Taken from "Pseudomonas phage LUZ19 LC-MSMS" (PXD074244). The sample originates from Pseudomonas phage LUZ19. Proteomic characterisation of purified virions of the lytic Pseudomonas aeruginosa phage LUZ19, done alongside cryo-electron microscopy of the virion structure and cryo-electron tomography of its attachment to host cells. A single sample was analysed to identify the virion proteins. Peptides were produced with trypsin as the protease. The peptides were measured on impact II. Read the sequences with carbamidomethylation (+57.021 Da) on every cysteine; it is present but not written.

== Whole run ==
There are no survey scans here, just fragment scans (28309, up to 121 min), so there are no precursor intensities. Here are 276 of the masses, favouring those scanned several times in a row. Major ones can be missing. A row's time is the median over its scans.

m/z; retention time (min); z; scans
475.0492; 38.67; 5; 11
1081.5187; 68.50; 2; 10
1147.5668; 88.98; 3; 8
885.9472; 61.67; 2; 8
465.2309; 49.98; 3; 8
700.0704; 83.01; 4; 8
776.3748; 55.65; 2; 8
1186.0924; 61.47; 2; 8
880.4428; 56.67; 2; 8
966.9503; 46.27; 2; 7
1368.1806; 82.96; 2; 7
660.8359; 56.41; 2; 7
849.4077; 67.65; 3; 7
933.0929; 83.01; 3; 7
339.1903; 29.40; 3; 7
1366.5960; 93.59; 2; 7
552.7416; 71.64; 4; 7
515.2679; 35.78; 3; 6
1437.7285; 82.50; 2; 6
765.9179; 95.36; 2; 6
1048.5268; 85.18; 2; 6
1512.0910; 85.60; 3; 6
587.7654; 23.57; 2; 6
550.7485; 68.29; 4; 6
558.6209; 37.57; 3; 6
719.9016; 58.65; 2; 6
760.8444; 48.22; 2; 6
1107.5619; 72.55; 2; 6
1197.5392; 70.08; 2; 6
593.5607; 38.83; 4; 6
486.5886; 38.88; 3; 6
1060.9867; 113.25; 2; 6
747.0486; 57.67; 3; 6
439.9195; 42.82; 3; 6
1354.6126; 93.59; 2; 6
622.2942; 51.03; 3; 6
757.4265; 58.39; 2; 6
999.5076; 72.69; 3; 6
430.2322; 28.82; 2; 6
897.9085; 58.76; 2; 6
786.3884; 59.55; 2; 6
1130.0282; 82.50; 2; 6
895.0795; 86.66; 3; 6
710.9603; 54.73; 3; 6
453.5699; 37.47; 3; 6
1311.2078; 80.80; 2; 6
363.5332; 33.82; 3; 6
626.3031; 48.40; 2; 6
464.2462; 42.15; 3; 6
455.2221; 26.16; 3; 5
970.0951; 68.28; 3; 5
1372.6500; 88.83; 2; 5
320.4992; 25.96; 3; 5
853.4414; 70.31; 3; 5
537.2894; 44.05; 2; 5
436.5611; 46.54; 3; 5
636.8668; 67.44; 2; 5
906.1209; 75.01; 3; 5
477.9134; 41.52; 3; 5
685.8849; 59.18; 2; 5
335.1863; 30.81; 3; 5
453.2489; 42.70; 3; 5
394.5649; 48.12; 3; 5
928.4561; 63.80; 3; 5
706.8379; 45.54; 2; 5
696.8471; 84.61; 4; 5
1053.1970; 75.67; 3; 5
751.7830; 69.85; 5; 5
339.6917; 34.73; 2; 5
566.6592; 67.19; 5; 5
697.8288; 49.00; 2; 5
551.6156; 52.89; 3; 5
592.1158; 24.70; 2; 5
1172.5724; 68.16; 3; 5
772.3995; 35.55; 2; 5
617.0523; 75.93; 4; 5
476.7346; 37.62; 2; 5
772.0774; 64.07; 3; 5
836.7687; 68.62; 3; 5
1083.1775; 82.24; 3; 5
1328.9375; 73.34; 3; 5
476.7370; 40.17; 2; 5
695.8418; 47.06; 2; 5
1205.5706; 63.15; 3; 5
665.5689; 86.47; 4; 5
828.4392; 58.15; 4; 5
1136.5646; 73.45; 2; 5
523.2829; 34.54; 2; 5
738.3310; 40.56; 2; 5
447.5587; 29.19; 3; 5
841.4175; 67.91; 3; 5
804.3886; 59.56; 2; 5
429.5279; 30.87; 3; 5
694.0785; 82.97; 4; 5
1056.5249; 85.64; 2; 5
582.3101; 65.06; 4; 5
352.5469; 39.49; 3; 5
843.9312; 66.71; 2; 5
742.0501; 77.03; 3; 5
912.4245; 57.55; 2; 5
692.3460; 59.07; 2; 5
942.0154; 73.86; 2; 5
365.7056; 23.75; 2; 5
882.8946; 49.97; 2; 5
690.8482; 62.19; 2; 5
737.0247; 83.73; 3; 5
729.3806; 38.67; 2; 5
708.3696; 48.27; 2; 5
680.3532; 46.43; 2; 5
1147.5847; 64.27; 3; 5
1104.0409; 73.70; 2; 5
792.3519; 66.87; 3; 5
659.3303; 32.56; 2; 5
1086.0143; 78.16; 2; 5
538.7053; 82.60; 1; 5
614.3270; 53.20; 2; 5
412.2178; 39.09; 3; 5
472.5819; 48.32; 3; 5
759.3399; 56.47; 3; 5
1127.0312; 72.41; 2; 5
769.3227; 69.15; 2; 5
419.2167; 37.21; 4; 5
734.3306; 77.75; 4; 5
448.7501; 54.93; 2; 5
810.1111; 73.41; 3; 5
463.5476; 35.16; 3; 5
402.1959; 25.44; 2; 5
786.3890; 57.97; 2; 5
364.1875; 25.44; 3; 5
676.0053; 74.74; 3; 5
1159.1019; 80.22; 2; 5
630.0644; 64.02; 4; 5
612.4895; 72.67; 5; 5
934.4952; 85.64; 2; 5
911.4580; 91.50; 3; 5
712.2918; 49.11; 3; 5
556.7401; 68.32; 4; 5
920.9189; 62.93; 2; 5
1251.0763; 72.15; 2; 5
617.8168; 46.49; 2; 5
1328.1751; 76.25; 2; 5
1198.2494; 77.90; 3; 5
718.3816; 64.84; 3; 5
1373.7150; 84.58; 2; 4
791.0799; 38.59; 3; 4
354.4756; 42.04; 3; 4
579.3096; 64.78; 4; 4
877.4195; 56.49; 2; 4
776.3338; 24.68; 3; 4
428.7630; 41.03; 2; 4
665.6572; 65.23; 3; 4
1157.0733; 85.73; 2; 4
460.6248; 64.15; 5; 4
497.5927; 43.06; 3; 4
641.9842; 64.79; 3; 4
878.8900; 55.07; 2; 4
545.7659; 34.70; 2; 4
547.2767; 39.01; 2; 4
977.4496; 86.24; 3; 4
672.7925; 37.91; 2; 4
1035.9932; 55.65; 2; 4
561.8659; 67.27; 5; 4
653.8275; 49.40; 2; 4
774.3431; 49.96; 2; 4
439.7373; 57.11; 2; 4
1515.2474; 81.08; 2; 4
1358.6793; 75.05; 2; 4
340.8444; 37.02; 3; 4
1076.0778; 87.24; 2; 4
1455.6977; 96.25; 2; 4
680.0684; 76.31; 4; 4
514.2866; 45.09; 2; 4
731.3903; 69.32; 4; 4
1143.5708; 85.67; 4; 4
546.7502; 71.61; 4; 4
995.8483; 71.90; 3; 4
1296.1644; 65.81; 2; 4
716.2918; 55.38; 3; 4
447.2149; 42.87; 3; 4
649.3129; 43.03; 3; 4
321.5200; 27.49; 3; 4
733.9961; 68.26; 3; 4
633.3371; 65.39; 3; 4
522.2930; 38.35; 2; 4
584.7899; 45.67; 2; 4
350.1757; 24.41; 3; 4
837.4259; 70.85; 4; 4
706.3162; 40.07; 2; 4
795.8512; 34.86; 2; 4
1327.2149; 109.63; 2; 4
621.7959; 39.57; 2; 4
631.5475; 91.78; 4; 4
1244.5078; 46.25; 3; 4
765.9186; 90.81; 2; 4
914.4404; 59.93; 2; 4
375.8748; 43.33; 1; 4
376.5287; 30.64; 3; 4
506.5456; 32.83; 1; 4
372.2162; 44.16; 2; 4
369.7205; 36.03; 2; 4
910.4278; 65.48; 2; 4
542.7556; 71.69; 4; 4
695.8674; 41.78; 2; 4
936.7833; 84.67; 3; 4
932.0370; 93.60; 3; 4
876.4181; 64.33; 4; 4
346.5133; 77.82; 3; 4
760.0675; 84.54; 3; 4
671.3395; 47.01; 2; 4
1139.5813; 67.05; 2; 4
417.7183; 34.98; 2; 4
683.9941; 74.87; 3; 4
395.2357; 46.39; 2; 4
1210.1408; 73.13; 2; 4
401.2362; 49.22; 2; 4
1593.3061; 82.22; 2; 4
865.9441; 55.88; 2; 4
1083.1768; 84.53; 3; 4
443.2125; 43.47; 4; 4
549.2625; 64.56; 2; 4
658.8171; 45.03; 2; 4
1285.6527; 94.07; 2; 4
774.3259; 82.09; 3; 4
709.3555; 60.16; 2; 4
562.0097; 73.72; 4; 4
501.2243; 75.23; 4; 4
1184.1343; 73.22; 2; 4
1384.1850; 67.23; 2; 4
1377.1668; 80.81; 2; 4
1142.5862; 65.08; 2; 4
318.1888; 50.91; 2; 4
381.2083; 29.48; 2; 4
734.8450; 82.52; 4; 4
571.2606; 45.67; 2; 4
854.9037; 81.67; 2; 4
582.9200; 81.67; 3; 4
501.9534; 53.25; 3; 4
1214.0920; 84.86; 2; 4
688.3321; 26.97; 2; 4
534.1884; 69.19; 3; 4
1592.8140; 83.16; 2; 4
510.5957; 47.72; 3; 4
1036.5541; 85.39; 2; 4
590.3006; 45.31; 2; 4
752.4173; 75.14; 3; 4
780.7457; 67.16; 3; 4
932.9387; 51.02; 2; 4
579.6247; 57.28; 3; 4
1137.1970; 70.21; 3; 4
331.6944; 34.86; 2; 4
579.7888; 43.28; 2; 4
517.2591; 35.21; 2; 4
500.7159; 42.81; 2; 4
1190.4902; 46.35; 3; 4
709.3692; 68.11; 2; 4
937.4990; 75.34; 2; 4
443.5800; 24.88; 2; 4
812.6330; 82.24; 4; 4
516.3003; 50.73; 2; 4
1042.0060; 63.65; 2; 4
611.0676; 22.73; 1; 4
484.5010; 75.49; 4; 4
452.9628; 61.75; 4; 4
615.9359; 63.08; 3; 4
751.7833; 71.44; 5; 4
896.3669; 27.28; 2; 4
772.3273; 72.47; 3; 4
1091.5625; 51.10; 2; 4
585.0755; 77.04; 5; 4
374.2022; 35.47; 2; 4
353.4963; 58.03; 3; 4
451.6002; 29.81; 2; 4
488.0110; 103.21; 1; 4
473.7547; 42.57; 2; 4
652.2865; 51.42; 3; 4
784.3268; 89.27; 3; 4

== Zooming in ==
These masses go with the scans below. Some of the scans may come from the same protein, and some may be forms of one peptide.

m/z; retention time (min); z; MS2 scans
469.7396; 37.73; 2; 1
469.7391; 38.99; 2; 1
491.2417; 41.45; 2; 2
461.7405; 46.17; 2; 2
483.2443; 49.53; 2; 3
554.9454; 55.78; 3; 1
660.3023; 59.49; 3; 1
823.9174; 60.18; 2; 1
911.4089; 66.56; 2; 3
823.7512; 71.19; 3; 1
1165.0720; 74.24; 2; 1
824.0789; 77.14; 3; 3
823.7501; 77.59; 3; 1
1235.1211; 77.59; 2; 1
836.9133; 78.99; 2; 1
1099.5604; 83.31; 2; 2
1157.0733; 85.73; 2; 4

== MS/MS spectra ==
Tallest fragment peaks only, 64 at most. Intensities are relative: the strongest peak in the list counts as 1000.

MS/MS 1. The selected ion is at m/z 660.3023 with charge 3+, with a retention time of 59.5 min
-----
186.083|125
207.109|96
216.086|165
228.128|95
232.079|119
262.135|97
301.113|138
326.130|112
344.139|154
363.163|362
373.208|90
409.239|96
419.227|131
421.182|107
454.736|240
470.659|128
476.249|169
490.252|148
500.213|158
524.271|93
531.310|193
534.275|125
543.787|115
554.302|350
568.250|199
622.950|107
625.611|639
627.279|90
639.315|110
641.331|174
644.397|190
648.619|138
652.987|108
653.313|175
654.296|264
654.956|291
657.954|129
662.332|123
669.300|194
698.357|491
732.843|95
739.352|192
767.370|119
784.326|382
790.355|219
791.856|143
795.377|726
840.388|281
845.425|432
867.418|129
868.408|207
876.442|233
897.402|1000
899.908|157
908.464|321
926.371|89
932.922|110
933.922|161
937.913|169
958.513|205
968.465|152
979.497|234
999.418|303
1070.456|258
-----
Candidate sequences:
1. RQFDTFLASQDTFMDR picked at isotope +1 (0.90)
Fragment ions:
419.227  internal FLAS
421.182  y3
454.736  b7++
490.252  b8++
500.213  y8++
568.250  y4
654.296  p-NH3+++
669.300  y5
784.326  y6
795.377  b6
908.464  b7
979.497  b8
999.418  y8
1070.456  y9

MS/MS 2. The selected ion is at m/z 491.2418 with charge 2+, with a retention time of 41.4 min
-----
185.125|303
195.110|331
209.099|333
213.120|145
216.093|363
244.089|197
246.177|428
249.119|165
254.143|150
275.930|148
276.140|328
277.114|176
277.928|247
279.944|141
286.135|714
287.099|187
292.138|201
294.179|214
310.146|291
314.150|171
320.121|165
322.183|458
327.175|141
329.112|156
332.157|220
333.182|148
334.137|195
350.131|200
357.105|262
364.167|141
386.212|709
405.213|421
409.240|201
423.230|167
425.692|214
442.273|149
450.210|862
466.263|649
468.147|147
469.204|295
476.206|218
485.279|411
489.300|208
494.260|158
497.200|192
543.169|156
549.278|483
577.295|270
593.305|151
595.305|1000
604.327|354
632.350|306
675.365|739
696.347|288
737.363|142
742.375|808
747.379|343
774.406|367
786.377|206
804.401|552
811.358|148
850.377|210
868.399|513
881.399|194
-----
Candidate sequences:
1. LGDFVGAM[+15.9949]R (0.99)
Fragment ions:
286.135  b3
386.212  y4-CH4SO
425.692  y8-H2O++
450.210  y4
485.279  y5-CH4SO
549.278  y5
632.350  y6-CH4SO
696.347  y6
747.379  y7-CH4SO
850.377  y8-H2O
868.399  y8

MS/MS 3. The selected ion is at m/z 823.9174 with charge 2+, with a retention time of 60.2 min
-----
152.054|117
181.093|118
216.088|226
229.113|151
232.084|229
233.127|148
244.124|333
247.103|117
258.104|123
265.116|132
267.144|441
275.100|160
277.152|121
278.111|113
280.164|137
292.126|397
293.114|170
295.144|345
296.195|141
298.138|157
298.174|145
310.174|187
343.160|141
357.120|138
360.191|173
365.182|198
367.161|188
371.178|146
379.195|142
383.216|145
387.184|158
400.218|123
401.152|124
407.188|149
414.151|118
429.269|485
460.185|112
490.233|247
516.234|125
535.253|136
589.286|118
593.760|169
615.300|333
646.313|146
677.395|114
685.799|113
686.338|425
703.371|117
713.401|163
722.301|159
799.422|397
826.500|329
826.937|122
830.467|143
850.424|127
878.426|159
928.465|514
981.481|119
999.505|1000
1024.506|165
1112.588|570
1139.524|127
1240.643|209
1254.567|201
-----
Candidate sequences:
1. SGVYQLAELATMAHR (0.99)
Fragment ions:
244.124  b3
379.195  a4
383.216  y3
400.218  y7++
407.188  b4
535.253  b5
615.300  y5
686.338  y6
799.422  y7
928.465  y8
981.481  y9-H2O
999.505  y9
1112.588  y10
1240.643  y11

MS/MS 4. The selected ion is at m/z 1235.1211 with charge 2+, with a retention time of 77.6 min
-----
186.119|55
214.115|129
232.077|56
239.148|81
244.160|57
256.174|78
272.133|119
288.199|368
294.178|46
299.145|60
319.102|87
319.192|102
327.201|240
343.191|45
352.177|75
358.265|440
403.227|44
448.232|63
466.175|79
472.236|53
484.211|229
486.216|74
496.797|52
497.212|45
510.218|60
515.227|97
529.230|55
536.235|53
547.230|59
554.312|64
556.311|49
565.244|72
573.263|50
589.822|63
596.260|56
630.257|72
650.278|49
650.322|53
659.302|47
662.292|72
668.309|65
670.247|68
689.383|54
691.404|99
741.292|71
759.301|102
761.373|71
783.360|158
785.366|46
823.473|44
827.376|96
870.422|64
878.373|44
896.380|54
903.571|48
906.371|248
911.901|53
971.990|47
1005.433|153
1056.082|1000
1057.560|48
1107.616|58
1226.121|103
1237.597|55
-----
Candidate sequences:
1. RDPDLADEMQTVLGLNLANDIR (0.60)
Fragment ions:
272.133  b2
288.199  y2
403.227  y3
484.211  b4
650.322  b6-H2O
783.360  b7

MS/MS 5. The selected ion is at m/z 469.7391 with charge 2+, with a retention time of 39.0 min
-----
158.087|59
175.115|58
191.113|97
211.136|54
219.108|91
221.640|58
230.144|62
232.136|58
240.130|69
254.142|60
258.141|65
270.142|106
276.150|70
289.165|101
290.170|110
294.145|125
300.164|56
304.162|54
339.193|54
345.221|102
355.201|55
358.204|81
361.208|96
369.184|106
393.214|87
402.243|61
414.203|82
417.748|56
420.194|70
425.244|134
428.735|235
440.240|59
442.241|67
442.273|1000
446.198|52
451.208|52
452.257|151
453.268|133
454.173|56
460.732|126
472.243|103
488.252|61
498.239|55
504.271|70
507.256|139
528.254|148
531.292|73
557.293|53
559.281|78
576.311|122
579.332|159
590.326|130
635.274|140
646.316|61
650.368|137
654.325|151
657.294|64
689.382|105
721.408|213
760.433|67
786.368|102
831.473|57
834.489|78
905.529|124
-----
Candidate sequences:
1. QGVFNVM[+15.9949]K (0.90)
Fragment ions:
294.145  y2
393.214  y3
460.732  p-H2O++
507.256  y4
528.254  b5-H2O
590.326  y5-CH4SO
654.325  y5

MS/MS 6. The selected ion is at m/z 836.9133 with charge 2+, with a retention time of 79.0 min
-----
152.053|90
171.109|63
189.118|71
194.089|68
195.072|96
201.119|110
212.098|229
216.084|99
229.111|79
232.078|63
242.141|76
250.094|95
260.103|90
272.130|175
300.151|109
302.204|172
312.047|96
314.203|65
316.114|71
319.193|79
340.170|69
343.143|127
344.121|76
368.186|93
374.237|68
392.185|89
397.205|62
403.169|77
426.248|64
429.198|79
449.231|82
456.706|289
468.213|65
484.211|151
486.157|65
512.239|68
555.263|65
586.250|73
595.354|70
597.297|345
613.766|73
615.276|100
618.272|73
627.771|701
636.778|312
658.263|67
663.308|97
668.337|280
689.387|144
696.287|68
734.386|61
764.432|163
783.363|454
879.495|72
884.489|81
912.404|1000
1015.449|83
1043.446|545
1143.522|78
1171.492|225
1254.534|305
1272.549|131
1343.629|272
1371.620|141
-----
Candidate sequences:
1. RDPDLADEMQTVLGL (0.99)
Fragment ions:
272.130  b2
302.204  y3
316.114  internal ADE
392.185  b7++
397.205  internal PDLA
429.198  internal LADE
456.706  b8++
484.211  b4
586.250  b10++
597.297  b5
627.771  b11-H2O++
636.778  b11++
668.337  b6
783.363  b7
912.404  b8
1015.449  a9
1043.446  b9
1171.492  b10
1254.534  b11-H2O
1272.549  b11
1343.629  a12
1371.620  b12

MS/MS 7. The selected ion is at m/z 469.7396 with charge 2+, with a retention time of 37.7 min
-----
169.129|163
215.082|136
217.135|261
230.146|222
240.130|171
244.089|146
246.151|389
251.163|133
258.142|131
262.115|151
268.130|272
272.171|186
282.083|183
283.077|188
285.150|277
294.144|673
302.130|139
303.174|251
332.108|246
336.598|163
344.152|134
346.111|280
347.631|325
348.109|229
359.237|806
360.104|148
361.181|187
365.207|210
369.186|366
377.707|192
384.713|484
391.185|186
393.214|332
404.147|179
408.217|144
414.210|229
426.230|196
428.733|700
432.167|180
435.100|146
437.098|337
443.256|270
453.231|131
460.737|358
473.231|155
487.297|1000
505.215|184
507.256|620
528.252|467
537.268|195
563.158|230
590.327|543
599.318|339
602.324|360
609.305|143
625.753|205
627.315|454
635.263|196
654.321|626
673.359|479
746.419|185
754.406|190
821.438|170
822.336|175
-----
Same precursor as scan 5. The peaks in common include scan 5's y2, y3, y4 and y5.
Candidate sequences:
1. QGVFNVM[+15.9949]K (0.99)
Fragment ions:
268.130  b3-NH3
294.144  y2
393.214  y3
414.210  b4-H2O
460.737  p-H2O++
507.256  y4
528.252  b5-H2O
590.327  y5-CH4SO
627.315  b6-H2O
654.321  y5
746.419  y7-CH4SO

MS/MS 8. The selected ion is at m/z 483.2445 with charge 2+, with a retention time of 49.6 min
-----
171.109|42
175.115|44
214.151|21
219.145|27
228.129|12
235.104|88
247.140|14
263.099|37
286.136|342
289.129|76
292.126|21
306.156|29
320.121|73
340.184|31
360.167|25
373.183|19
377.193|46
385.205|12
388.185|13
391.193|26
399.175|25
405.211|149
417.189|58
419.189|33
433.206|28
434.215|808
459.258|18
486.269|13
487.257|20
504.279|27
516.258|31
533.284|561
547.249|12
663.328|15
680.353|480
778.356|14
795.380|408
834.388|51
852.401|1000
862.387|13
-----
Against scan 2, this peptide measures about 15.99 Da lighter. Shared peaks include that scan's b3. Moved by the same mass: scan 2's y4 to 434.215, y5 to 533.284, y6 to 680.353, y8 to 852.401.
Candidate sequences:
1. LGDFVGAMR (0.99)
Fragment ions:
171.109  b2
175.115  y1
263.099  internal DF
286.136  b3
289.129  y2-NH3
306.156  y2
320.121  internal GDF
360.167  y3-NH3
377.193  y3
405.211  a4
417.189  y4-NH3
419.189  internal GDFV
433.206  b4
434.215  y4
516.258  y5-NH3
533.284  y5
663.328  y6-NH3
680.353  y6
778.356  y7-NH3
795.380  y7
834.388  y8-H2O
852.401  y8

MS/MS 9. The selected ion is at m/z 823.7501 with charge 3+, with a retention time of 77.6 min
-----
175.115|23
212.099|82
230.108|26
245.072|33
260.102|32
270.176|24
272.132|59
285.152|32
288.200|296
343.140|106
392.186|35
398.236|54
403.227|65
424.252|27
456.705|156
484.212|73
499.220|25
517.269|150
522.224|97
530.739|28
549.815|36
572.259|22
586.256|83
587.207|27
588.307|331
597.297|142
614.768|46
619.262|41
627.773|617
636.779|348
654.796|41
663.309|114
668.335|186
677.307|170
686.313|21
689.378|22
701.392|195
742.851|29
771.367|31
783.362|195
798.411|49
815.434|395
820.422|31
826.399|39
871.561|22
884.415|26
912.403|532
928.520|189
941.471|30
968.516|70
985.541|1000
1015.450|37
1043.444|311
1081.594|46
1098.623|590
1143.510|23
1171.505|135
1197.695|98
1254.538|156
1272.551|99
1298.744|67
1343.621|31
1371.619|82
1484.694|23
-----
Against scan 6, the neutral mass is about 796.42 Da heavier. Shared peaks include that scan's b8, b8++, b9, b10, b10++, b11, b11++ and b12. Moved by the same mass: scan 6's y3 to 1098.623 (y10 here).
Candidate sequences:
1. RDPDLADEMQTVLGLNLANDIR (0.99)
Fragment ions:
272.132  b2
288.200  y2
392.186  b7++
398.236  internal LGLN
403.227  y3
456.705  b8++
484.212  b4
517.269  y4
522.224  b9++
549.815  y10++
586.256  b10++
588.307  y5
597.297  b5
627.773  b11-H2O++
636.779  b11++
668.335  b6
677.307  b12-H2O++
686.313  b12++
701.392  y6
742.851  b13++
771.367  b14++
783.362  b7
798.411  y7-NH3
815.434  y7
912.403  b8
928.520  y8
941.471  b17++
968.516  y9-NH3
985.541  y9
1015.450  a9
1043.444  b9
1081.594  y10-NH3
1098.623  y10
1143.510  a10
1171.505  b10
1197.695  y11
1254.538  b11-H2O
1272.551  b11
1298.744  y12
1343.621  a12
1371.619  b12
1484.694  b13

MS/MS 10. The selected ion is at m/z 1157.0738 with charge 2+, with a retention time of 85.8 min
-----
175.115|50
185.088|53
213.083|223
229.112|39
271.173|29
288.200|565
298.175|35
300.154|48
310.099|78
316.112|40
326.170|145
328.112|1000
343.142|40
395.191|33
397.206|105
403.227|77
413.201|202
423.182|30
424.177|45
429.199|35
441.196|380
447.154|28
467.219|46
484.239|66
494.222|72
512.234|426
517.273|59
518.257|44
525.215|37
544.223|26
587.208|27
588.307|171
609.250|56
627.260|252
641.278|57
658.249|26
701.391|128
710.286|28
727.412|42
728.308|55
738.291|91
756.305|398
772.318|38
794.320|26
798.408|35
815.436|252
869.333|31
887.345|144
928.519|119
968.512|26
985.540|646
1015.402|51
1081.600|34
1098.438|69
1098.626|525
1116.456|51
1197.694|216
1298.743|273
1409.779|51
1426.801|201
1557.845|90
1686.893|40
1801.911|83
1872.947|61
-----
Relative to scan 9, this peptide measures about 156.10 Da lighter. The peaks in common include that scan's y5, y6, y7, y8, y9, y10, y11 and y12. Moved by the same mass: that scan's b4 to 328.112 (b3 here), b5 to 441.196 (b4 here), b6 to 512.234 (b5 here), b7 to 627.260 (b6 here), b8 to 756.305 (b7 here).
Candidate sequences:
1. DPDLADEMQTVLGLNLANDIR (0.99)
Fragment ions:
271.173  y2-NH3
288.200  y2
300.154  internal DLA
310.099  b3-H2O
316.112  internal ADE
326.170  internal PDL
328.112  b3
397.206  internal PDLA
403.227  y3
413.201  a4
423.182  b4-H2O
429.199  internal LADE
441.196  b4
447.154  internal ADEM
484.239  a5
494.222  b5-H2O
512.234  b5
517.273  y4
588.307  y5
609.250  b6-H2O
627.260  b6
641.278  internal PDLADE
701.391  y6
728.308  a7
738.291  b7-H2O
756.305  b7
798.408  y7-NH3
815.436  y7
869.333  b8-H2O
887.345  b8
928.519  y8
968.512  y9-NH3
985.540  y9
1015.402  b9
1081.600  y10-NH3
1098.438  b10-H2O
1098.626  y10
1116.456  b10
1197.694  y11
1298.743  y12
1409.779  y13-NH3
1426.801  y13
1557.845  y14
1686.893  y15
1801.911  y16
1872.947  y17

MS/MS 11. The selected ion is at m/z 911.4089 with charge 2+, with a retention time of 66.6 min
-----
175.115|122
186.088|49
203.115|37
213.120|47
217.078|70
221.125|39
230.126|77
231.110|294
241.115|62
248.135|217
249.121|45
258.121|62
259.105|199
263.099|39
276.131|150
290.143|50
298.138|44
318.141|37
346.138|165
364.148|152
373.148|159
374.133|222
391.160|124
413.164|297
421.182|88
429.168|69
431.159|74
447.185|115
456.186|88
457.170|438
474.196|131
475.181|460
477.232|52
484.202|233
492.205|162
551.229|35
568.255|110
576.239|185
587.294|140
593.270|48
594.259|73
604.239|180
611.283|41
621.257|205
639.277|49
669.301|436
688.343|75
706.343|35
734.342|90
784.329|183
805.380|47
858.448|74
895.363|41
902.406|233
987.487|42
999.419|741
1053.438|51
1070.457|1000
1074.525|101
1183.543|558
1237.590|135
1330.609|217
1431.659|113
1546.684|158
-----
Candidate sequences:
1. QFDTFLASQDTFMDR (0.99)
Fragment ions:
175.115  y1
248.135  a2
249.121  internal TF
258.121  b2-H2O
259.105  b2-NH3
276.131  b2
290.143  y2
346.138  internal FDT-H2O
364.148  internal FDT
373.148  b3-H2O
374.133  b3-NH3
391.160  b3
421.182  y3
474.196  b4-H2O
475.181  b4-NH3
477.232  internal DTFL
492.205  b4
551.229  y4-NH3
568.255  y4
611.283  a5
621.257  b5-H2O
639.277  b5
669.301  y5
734.342  b6-H2O
784.329  y6
805.380  b7-H2O
895.363  y7-NH3
902.406  p-H2O++
999.419  y8
1053.438  y9-NH3
1070.457  y9
1183.543  y10
1330.609  y11
1431.659  y12
1546.684  y13

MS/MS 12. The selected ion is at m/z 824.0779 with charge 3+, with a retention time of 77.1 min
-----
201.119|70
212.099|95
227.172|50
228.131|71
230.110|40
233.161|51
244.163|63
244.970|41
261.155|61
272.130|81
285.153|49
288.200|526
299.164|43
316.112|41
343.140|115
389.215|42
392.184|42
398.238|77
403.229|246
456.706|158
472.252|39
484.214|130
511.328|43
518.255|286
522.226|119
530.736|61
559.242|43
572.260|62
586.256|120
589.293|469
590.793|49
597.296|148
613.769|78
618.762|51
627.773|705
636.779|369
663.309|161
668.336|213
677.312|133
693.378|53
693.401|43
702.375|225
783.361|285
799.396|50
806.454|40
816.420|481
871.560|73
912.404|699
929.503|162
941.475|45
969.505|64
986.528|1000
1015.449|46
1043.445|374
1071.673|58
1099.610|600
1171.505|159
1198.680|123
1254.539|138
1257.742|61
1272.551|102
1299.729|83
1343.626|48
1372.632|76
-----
Relative to scan 9, the neutral mass is about 0.98 Da heavier. The peaks in common include scan 9's b9++, b10, b10++, b11, b11++, b17++, y2 and y3. Moved by the same mass: scan 9's y4 to 518.255, y5 to 589.293, y6 to 702.375, y7 to 816.420, y8 to 929.503.
Candidate sequences:
1. RDPDLADEMQTVLGLNLAN[+0.9840]DIR (0.99)
Fragment ions:
285.153  internal GLN
288.200  y2
316.112  internal ADE
392.184  b7++
398.238  internal LGLN
403.229  y3
456.706  b8++
484.214  b4
518.255  y4
522.226  b9++
572.260  y5-NH3
586.256  b10++
589.293  y5
597.296  b5
627.773  b11-H2O++
636.779  b11++
668.336  b6
677.312  b12-H2O++
702.375  y6
783.361  b7
799.396  y7-NH3
816.420  y7
912.404  b8
929.503  y8
941.475  b17++
969.505  y9-NH3
986.528  y9
1015.449  a9
1043.445  b9
1099.610  y10
1171.505  b10
1198.680  y11
1254.539  b11-H2O
1272.551  b11
1299.729  y12

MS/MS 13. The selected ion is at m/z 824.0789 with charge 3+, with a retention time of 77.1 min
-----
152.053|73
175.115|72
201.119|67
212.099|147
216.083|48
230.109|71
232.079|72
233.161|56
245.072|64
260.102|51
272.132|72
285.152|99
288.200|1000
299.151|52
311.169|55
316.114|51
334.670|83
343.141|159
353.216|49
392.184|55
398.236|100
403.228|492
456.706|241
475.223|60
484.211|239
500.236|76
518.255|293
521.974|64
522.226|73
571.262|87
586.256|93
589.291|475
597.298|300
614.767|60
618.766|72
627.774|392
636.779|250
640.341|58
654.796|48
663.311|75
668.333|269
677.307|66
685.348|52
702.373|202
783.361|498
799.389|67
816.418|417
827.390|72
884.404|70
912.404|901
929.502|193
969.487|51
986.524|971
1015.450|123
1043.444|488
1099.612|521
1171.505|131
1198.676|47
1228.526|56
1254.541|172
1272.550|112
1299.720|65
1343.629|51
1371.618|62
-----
The same precursor as scan 12 and at about the same time. The peaks in common include scan 12's y5, y6, y7, y8, y9, y10, y11 and y12.
Candidate sequences:
1. RDPDLADEMQTVLGLNLAN[+0.9840]DIR (0.99)
Fragment ions:
272.132  b2
285.152  internal GLN
288.200  y2
299.151  b5++
316.114  internal ADE
334.670  b6++
392.184  b7++
398.236  internal LGLN
403.228  y3
456.706  b8++
484.211  b4
518.255  y4
522.226  b9++
586.256  b10++
589.291  y5
597.298  b5
627.774  b11-H2O++
636.779  b11++
640.341  a6
668.333  b6
677.307  b12-H2O++
685.348  y6-NH3
702.373  y6
783.361  b7
799.389  y7-NH3
816.418  y7
884.404  a8
912.404  b8
929.502  y8
986.524  y9
1015.450  a9
1043.444  b9
1099.612  y10
1171.505  b10
1198.676  y11
1254.541  b11-H2O
1272.550  b11
1299.720  y12
1343.629  a12
1371.618  b12

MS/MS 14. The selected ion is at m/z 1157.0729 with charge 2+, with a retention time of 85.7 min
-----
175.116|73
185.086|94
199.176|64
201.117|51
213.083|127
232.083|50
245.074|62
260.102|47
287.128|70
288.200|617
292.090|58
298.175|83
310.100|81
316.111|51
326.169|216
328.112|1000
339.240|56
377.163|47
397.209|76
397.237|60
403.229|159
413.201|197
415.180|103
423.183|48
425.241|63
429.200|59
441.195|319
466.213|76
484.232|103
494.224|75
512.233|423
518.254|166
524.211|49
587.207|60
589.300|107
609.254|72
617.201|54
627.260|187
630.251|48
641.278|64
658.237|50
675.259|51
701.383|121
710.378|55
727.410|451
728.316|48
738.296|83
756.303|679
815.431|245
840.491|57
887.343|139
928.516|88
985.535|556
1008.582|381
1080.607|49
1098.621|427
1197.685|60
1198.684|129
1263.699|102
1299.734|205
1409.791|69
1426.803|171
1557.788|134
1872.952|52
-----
The same precursor as scan 10 and at about the same time. The peaks in common include that scan's y6, y7, y8, y9, y10, y11, y13 and y17.
Candidate sequences:
1. DPDLADEMQTVLGLNLANDIR (0.99)
Fragment ions:
175.116  y1
213.083  b2
245.074  internal DE
288.200  y2
310.100  b3-H2O
316.111  internal ADE
326.169  internal PDL
328.112  b3
403.229  y3
413.201  a4
415.180  internal DLAD
423.183  b4-H2O
441.195  b4
494.224  b5-H2O
512.233  b5
609.254  b6-H2O
627.260  b6
641.278  internal PDLADE
701.383  y6
738.296  b7-H2O
756.303  b7
815.431  y7
887.343  b8
928.516  y8
985.535  y9
1080.607  y10-H2O
1098.621  y10
1197.685  y11
1426.803  y13
1872.952  y17

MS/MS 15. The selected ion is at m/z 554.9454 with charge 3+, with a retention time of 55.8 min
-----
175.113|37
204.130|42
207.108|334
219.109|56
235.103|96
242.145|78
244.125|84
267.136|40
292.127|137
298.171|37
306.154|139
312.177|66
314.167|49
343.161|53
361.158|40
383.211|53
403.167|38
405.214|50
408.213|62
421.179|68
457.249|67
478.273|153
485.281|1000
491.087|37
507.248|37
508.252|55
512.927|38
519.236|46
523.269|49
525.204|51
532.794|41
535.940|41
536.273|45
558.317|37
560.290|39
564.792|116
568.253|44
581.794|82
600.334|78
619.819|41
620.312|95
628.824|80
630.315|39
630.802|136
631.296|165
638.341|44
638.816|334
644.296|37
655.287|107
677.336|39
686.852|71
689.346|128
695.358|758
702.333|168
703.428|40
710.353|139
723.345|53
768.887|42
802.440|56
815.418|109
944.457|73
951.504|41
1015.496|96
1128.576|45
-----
Relative to scan 3, the neutral mass is about 15.99 Da heavier. Recurring here: scan 3's b3 and y3. Shifted by that mass, divided by the ion's charge: scan 3's y5 to 631.296, y6 to 702.333, y7 to 815.418, y7++ to 408.213, y8 to 944.457.
Candidate sequences:
1. SGVYQLAELATM[+15.9949]AHR (0.99)
Fragment ions:
244.125  b3
312.177  y2
314.167  internal LAE
343.161  y6-NH3++
383.211  y3
405.214  internal YQL
408.213  y7++
508.252  y9++
532.794  y10-CH4SO++
564.792  y10++
619.819  y11-H2O++
620.312  y11-NH3++
628.824  y11++
630.315  b6-H2O
631.296  y5
702.333  y6
710.353  y12++
815.418  y7
944.457  y8
1015.496  y9
1128.576  y10

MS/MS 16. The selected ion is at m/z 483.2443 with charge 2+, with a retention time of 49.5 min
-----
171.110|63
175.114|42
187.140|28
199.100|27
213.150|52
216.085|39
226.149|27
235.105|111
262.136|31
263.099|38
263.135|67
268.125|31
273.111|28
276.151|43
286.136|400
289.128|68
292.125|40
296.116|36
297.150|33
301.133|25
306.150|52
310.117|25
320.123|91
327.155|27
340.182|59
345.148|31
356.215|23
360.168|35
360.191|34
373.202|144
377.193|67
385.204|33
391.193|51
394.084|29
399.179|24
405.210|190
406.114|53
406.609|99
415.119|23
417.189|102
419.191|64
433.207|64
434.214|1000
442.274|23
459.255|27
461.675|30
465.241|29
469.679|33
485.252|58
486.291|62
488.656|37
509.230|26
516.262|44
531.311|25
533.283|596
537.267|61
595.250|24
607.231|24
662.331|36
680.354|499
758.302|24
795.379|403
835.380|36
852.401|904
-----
The same precursor as scan 8 and at about the same time. Recurring here: scan 8's b3, b4, y3, y4, y5, y6, y7 and y8.
Candidate sequences:
1. LGDFVGAMR (0.99)
Fragment ions:
171.110  b2
235.105  internal DF-CO
263.099  internal DF
268.125  b3-H2O
286.136  b3
289.128  y2-NH3
320.123  internal GDF
360.168  y3-NH3
377.193  y3
405.210  a4
417.189  y4-NH3
419.191  internal GDFV
433.207  b4
434.214  y4
516.262  y5-NH3
533.283  y5
680.354  y6
795.379  y7
835.380  y8-NH3
852.401  y8

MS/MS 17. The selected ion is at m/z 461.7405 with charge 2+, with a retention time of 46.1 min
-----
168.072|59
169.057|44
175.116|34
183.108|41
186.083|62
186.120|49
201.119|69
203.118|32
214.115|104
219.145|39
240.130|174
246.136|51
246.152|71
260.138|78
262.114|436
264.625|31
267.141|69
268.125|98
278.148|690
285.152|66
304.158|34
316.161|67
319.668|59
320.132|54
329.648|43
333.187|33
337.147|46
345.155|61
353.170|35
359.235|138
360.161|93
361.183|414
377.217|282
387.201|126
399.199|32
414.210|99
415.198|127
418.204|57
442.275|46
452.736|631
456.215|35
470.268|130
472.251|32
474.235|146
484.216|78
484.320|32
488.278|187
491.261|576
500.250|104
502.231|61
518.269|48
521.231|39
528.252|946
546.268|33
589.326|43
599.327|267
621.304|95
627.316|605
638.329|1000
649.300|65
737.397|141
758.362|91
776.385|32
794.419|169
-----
Relative to scan 5, the neutral mass is about 16.00 Da lighter. Moved by the same mass: that scan's y2 to 278.148, y3 to 377.217, y4 to 491.261, y5 to 638.329.
Candidate sequences:
1. QGVFNVMK (0.99)
Fragment ions:
169.057  b2-NH3
186.083  b2
246.136  y4++
267.141  b3-H2O
268.125  b3-NH3
278.148  y2
285.152  b3
319.668  y5++
345.155  internal NVM
361.183  internal VFN
377.217  y3
414.210  b4-H2O
415.198  b4-NH3
418.204  internal GVFN
452.736  p-H2O++
474.235  y4-NH3
491.261  y4
518.269  a5
528.252  b5-H2O
546.268  b5
621.304  y5-NH3
627.316  b6-H2O
638.329  y5
737.397  y6
758.362  b7-H2O
776.385  b7
794.419  y7

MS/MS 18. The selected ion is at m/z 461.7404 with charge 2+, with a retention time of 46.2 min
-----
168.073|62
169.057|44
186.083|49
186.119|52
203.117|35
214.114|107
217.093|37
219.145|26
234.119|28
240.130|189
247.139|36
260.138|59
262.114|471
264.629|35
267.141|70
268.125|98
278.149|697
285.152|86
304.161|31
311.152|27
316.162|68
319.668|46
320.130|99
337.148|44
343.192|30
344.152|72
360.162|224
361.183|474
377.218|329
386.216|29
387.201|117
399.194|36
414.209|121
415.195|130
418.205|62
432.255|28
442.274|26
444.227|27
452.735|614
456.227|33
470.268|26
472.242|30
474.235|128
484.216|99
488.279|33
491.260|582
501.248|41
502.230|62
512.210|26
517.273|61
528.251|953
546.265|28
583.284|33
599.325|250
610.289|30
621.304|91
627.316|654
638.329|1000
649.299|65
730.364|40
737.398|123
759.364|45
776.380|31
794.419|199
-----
Same precursor as scan 17 and at about the same time. The peaks in common include scan 17's b7, y2, y3, y4, y5, y5++, y6 and y7.
Candidate sequences:
1. QGVFNVMK (0.99)
Fragment ions:
168.073  b2-H2O
169.057  b2-NH3
186.083  b2
260.138  y2-H2O
262.114  internal FN
267.141  b3-H2O
268.125  b3-NH3
278.149  y2
285.152  b3
304.161  internal GVF
311.152  y5-NH3++
319.668  y5++
361.183  internal VFN
377.218  y3
414.209  b4-H2O
415.195  b4-NH3
418.205  internal GVFN
452.735  p-H2O++
474.235  y4-NH3
491.260  y4
528.251  b5-H2O
546.265  b5
621.304  y5-NH3
627.316  b6-H2O
638.329  y5
737.398  y6
776.380  b7
794.419  y7

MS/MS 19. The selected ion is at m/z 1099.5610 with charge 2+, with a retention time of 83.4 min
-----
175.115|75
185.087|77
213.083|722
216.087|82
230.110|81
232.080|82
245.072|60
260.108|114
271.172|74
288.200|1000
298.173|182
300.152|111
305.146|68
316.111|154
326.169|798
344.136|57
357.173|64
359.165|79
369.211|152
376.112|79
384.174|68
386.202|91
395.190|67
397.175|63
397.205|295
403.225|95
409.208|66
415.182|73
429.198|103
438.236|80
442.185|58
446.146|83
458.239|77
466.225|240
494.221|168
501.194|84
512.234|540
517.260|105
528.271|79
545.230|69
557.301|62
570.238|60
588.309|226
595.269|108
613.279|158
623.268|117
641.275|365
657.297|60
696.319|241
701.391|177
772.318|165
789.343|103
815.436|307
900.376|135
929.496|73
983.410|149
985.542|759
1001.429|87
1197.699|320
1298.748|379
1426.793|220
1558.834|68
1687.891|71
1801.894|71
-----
Compared with scan 14, this peptide measures about 115.02 Da lighter. Recurring here: that scan's y2, y3, y6, y7, y9, y11 and y13. Moved by the same mass: scan 14's b3 to 213.083 (b2 here), b4 to 326.169 (b3 here), b5 to 397.205 (b4 here), b6 to 512.234 (b5 here), b7 to 641.275 (b6 here).
Candidate sequences:
1. PDLADEMQTVLGLNLANDIR (0.99)
Fragment ions:
213.083  b2
260.108  internal MQ
271.172  y2-NH3
288.200  y2
298.173  a3
300.152  internal DLA
316.111  internal ADE
326.169  b3
369.211  a4
386.202  y3-NH3
397.205  b4
403.225  y3
415.182  internal DLAD
429.198  internal LADE
494.221  b5-H2O
512.234  b5
588.309  y5
613.279  a6
623.268  b6-H2O
641.275  b6
701.391  y6
772.318  b7
815.436  y7
900.376  b8
983.410  b9-H2O
985.542  y9
1001.429  b9
1197.699  y11
1298.748  y12
1426.793  y13
1801.894  y16

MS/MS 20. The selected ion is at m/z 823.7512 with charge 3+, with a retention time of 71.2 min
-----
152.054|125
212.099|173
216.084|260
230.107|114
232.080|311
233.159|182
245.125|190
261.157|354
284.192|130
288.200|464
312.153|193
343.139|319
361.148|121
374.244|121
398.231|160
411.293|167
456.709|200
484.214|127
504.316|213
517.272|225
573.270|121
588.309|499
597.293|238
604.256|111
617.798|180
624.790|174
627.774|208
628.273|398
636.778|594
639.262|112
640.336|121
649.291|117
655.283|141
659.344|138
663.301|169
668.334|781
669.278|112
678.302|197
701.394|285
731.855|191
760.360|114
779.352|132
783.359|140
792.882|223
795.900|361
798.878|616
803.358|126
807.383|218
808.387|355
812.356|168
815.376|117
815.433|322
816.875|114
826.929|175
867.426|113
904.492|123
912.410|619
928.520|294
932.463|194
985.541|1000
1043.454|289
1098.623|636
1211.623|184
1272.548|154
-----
Same precursor as scan 9, but 6 min earlier. Shared peaks include scan 9's y2, y4, y5, y6, y7, y8, y9 and y10.
Candidate sequences:
1. RDPDLADEMQTVLGLNLANDIR (0.99)
Fragment ions:
288.200  y2
456.709  b8++
484.214  b4
517.272  y4
588.309  y5
597.293  b5
627.774  b11-H2O++
636.778  b11++
640.336  a6
668.334  b6
701.394  y6
783.359  b7
815.433  y7
912.410  b8
928.520  y8
932.463  b17-H2O++
985.541  y9
1043.454  b9
1098.623  y10
1272.548  b11

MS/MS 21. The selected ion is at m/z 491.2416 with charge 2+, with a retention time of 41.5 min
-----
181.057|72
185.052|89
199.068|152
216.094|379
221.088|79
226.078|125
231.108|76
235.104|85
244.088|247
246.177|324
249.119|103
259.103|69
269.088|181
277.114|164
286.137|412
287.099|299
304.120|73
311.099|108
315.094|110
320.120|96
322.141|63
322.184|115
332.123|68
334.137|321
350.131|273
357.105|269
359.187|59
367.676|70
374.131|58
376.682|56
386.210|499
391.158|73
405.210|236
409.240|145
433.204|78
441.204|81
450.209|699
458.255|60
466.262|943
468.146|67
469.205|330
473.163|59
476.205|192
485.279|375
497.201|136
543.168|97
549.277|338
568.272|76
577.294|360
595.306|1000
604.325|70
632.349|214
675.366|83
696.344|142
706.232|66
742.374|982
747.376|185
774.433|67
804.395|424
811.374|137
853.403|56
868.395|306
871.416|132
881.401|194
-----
The same precursor as scan 2 and at about the same time. Recurring here: that scan's b3, y4, y5, y6 and y8.
Candidate sequences:
1. LGDFVGAM[+15.9949]R (0.99)
Fragment ions:
286.137  b3
386.210  y4-CH4SO
405.210  a4
433.204  b4
450.209  y4
485.279  y5-CH4SO
549.277  y5
632.349  y6-CH4SO
696.344  y6
747.376  y7-CH4SO
804.395  y8-CH4SO
811.374  y7
868.395  y8

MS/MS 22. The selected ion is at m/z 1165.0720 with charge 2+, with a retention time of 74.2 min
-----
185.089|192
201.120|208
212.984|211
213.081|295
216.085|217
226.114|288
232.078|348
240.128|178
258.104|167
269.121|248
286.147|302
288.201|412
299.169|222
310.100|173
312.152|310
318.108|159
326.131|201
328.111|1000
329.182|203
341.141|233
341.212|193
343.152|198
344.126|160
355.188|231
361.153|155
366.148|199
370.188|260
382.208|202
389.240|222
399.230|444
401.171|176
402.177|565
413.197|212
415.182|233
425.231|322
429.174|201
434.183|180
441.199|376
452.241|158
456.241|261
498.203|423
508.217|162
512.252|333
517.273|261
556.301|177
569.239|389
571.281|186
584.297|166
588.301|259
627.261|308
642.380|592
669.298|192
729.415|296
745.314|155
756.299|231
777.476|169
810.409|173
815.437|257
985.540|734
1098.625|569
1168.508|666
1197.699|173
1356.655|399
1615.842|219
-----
Relative to scan 10, the neutral mass is about 16.00 Da heavier. The peaks in common include scan 10's b7, y2, y4, y5, y7, y9, y10 and y11.
Candidate sequences:
1. DPDLADEM[+15.9949]QTVLGLNLANDIR (0.99)
Fragment ions:
185.089  a2
288.201  y2
299.169  internal NLA
310.100  b3-H2O
328.111  b3
329.182  internal QTV
415.182  internal DLAD
441.199  b4
517.273  y4
571.281  y5-NH3
588.301  y5
627.261  b6
756.299  b7
815.437  y7
985.540  y9
1098.625  y10
1197.699  y11

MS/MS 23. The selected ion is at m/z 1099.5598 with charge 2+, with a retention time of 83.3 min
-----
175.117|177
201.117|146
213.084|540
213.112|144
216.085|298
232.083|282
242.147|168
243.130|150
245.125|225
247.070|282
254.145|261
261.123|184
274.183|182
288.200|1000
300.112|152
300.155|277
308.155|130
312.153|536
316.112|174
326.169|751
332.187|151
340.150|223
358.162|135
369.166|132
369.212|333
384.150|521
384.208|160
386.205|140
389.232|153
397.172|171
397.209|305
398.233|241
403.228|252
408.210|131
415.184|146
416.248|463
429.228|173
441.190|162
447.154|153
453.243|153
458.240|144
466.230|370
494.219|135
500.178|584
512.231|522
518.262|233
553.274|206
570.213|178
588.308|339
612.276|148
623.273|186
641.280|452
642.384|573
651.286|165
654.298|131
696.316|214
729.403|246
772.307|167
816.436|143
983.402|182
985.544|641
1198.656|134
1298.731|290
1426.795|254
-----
The same precursor as scan 19 and at about the same time. Shared peaks include scan 19's b6, b7, y2, y3, y5, y9, y12 and y13.
Candidate sequences:
1. PDLADEMQTVLGLNLANDIR (0.99)
Fragment ions:
175.117  y1
213.084  b2
288.200  y2
300.155  internal DLA
308.155  b3-H2O
316.112  internal ADE
326.169  b3
369.212  a4
386.205  y3-NH3
397.209  b4
403.228  y3
447.154  internal ADEM
494.219  b5-H2O
512.231  b5
588.308  y5
623.273  b6-H2O
641.280  b6
772.307  b7
983.402  b9-H2O
985.544  y9
1298.731  y12
1426.795  y13

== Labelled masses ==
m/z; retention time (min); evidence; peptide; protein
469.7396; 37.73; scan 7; QGVFNVM[+15.9949]K; gp37
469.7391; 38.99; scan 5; QGVFNVM[+15.9949]K; gp37
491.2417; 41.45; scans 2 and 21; LGDFVGAM[+15.9949]R; gp37
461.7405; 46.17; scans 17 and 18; QGVFNVMK; gp37
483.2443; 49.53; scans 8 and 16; LGDFVGAMR; gp37
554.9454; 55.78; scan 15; SGVYQLAELATM[+15.9949]AHR; gp37
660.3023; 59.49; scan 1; RQFDTFLASQDTFMDR picked at isotope +1; gp37
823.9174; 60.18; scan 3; SGVYQLAELATMAHR; gp37
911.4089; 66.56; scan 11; QFDTFLASQDTFMDR; gp37
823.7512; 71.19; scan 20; RDPDLADEMQTVLGLNLANDIR; gp37
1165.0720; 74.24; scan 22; DPDLADEM[+15.9949]QTVLGLNLANDIR; gp37
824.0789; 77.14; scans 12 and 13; RDPDLADEMQTVLGLNLAN[+0.9840]DIR; gp37
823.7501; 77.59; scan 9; RDPDLADEMQTVLGLNLANDIR; gp37
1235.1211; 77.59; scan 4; RDPDLADEMQTVLGLNLANDIR (uncertain); gp37, if the peptide is right
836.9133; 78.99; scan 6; RDPDLADEMQTVLGL; gp37
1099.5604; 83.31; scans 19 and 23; PDLADEMQTVLGLNLANDIR; gp37
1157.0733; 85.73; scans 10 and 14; DPDLADEMQTVLGLNLANDIR; gp37

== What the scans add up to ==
- Scans 1, 2, 3, 5, 6, 7, 8, 9, 10, 11, 12, 13, 14, 15, 16, 17, 18, 19, 20, 21, 22 and 23: 9 peptides of Internal virion protein (gp37, A9J7C5). These scans cover residues 984-1006, 1013-1043 and 1049-1064 of its 1337 residues. Scan 4 may belong here too.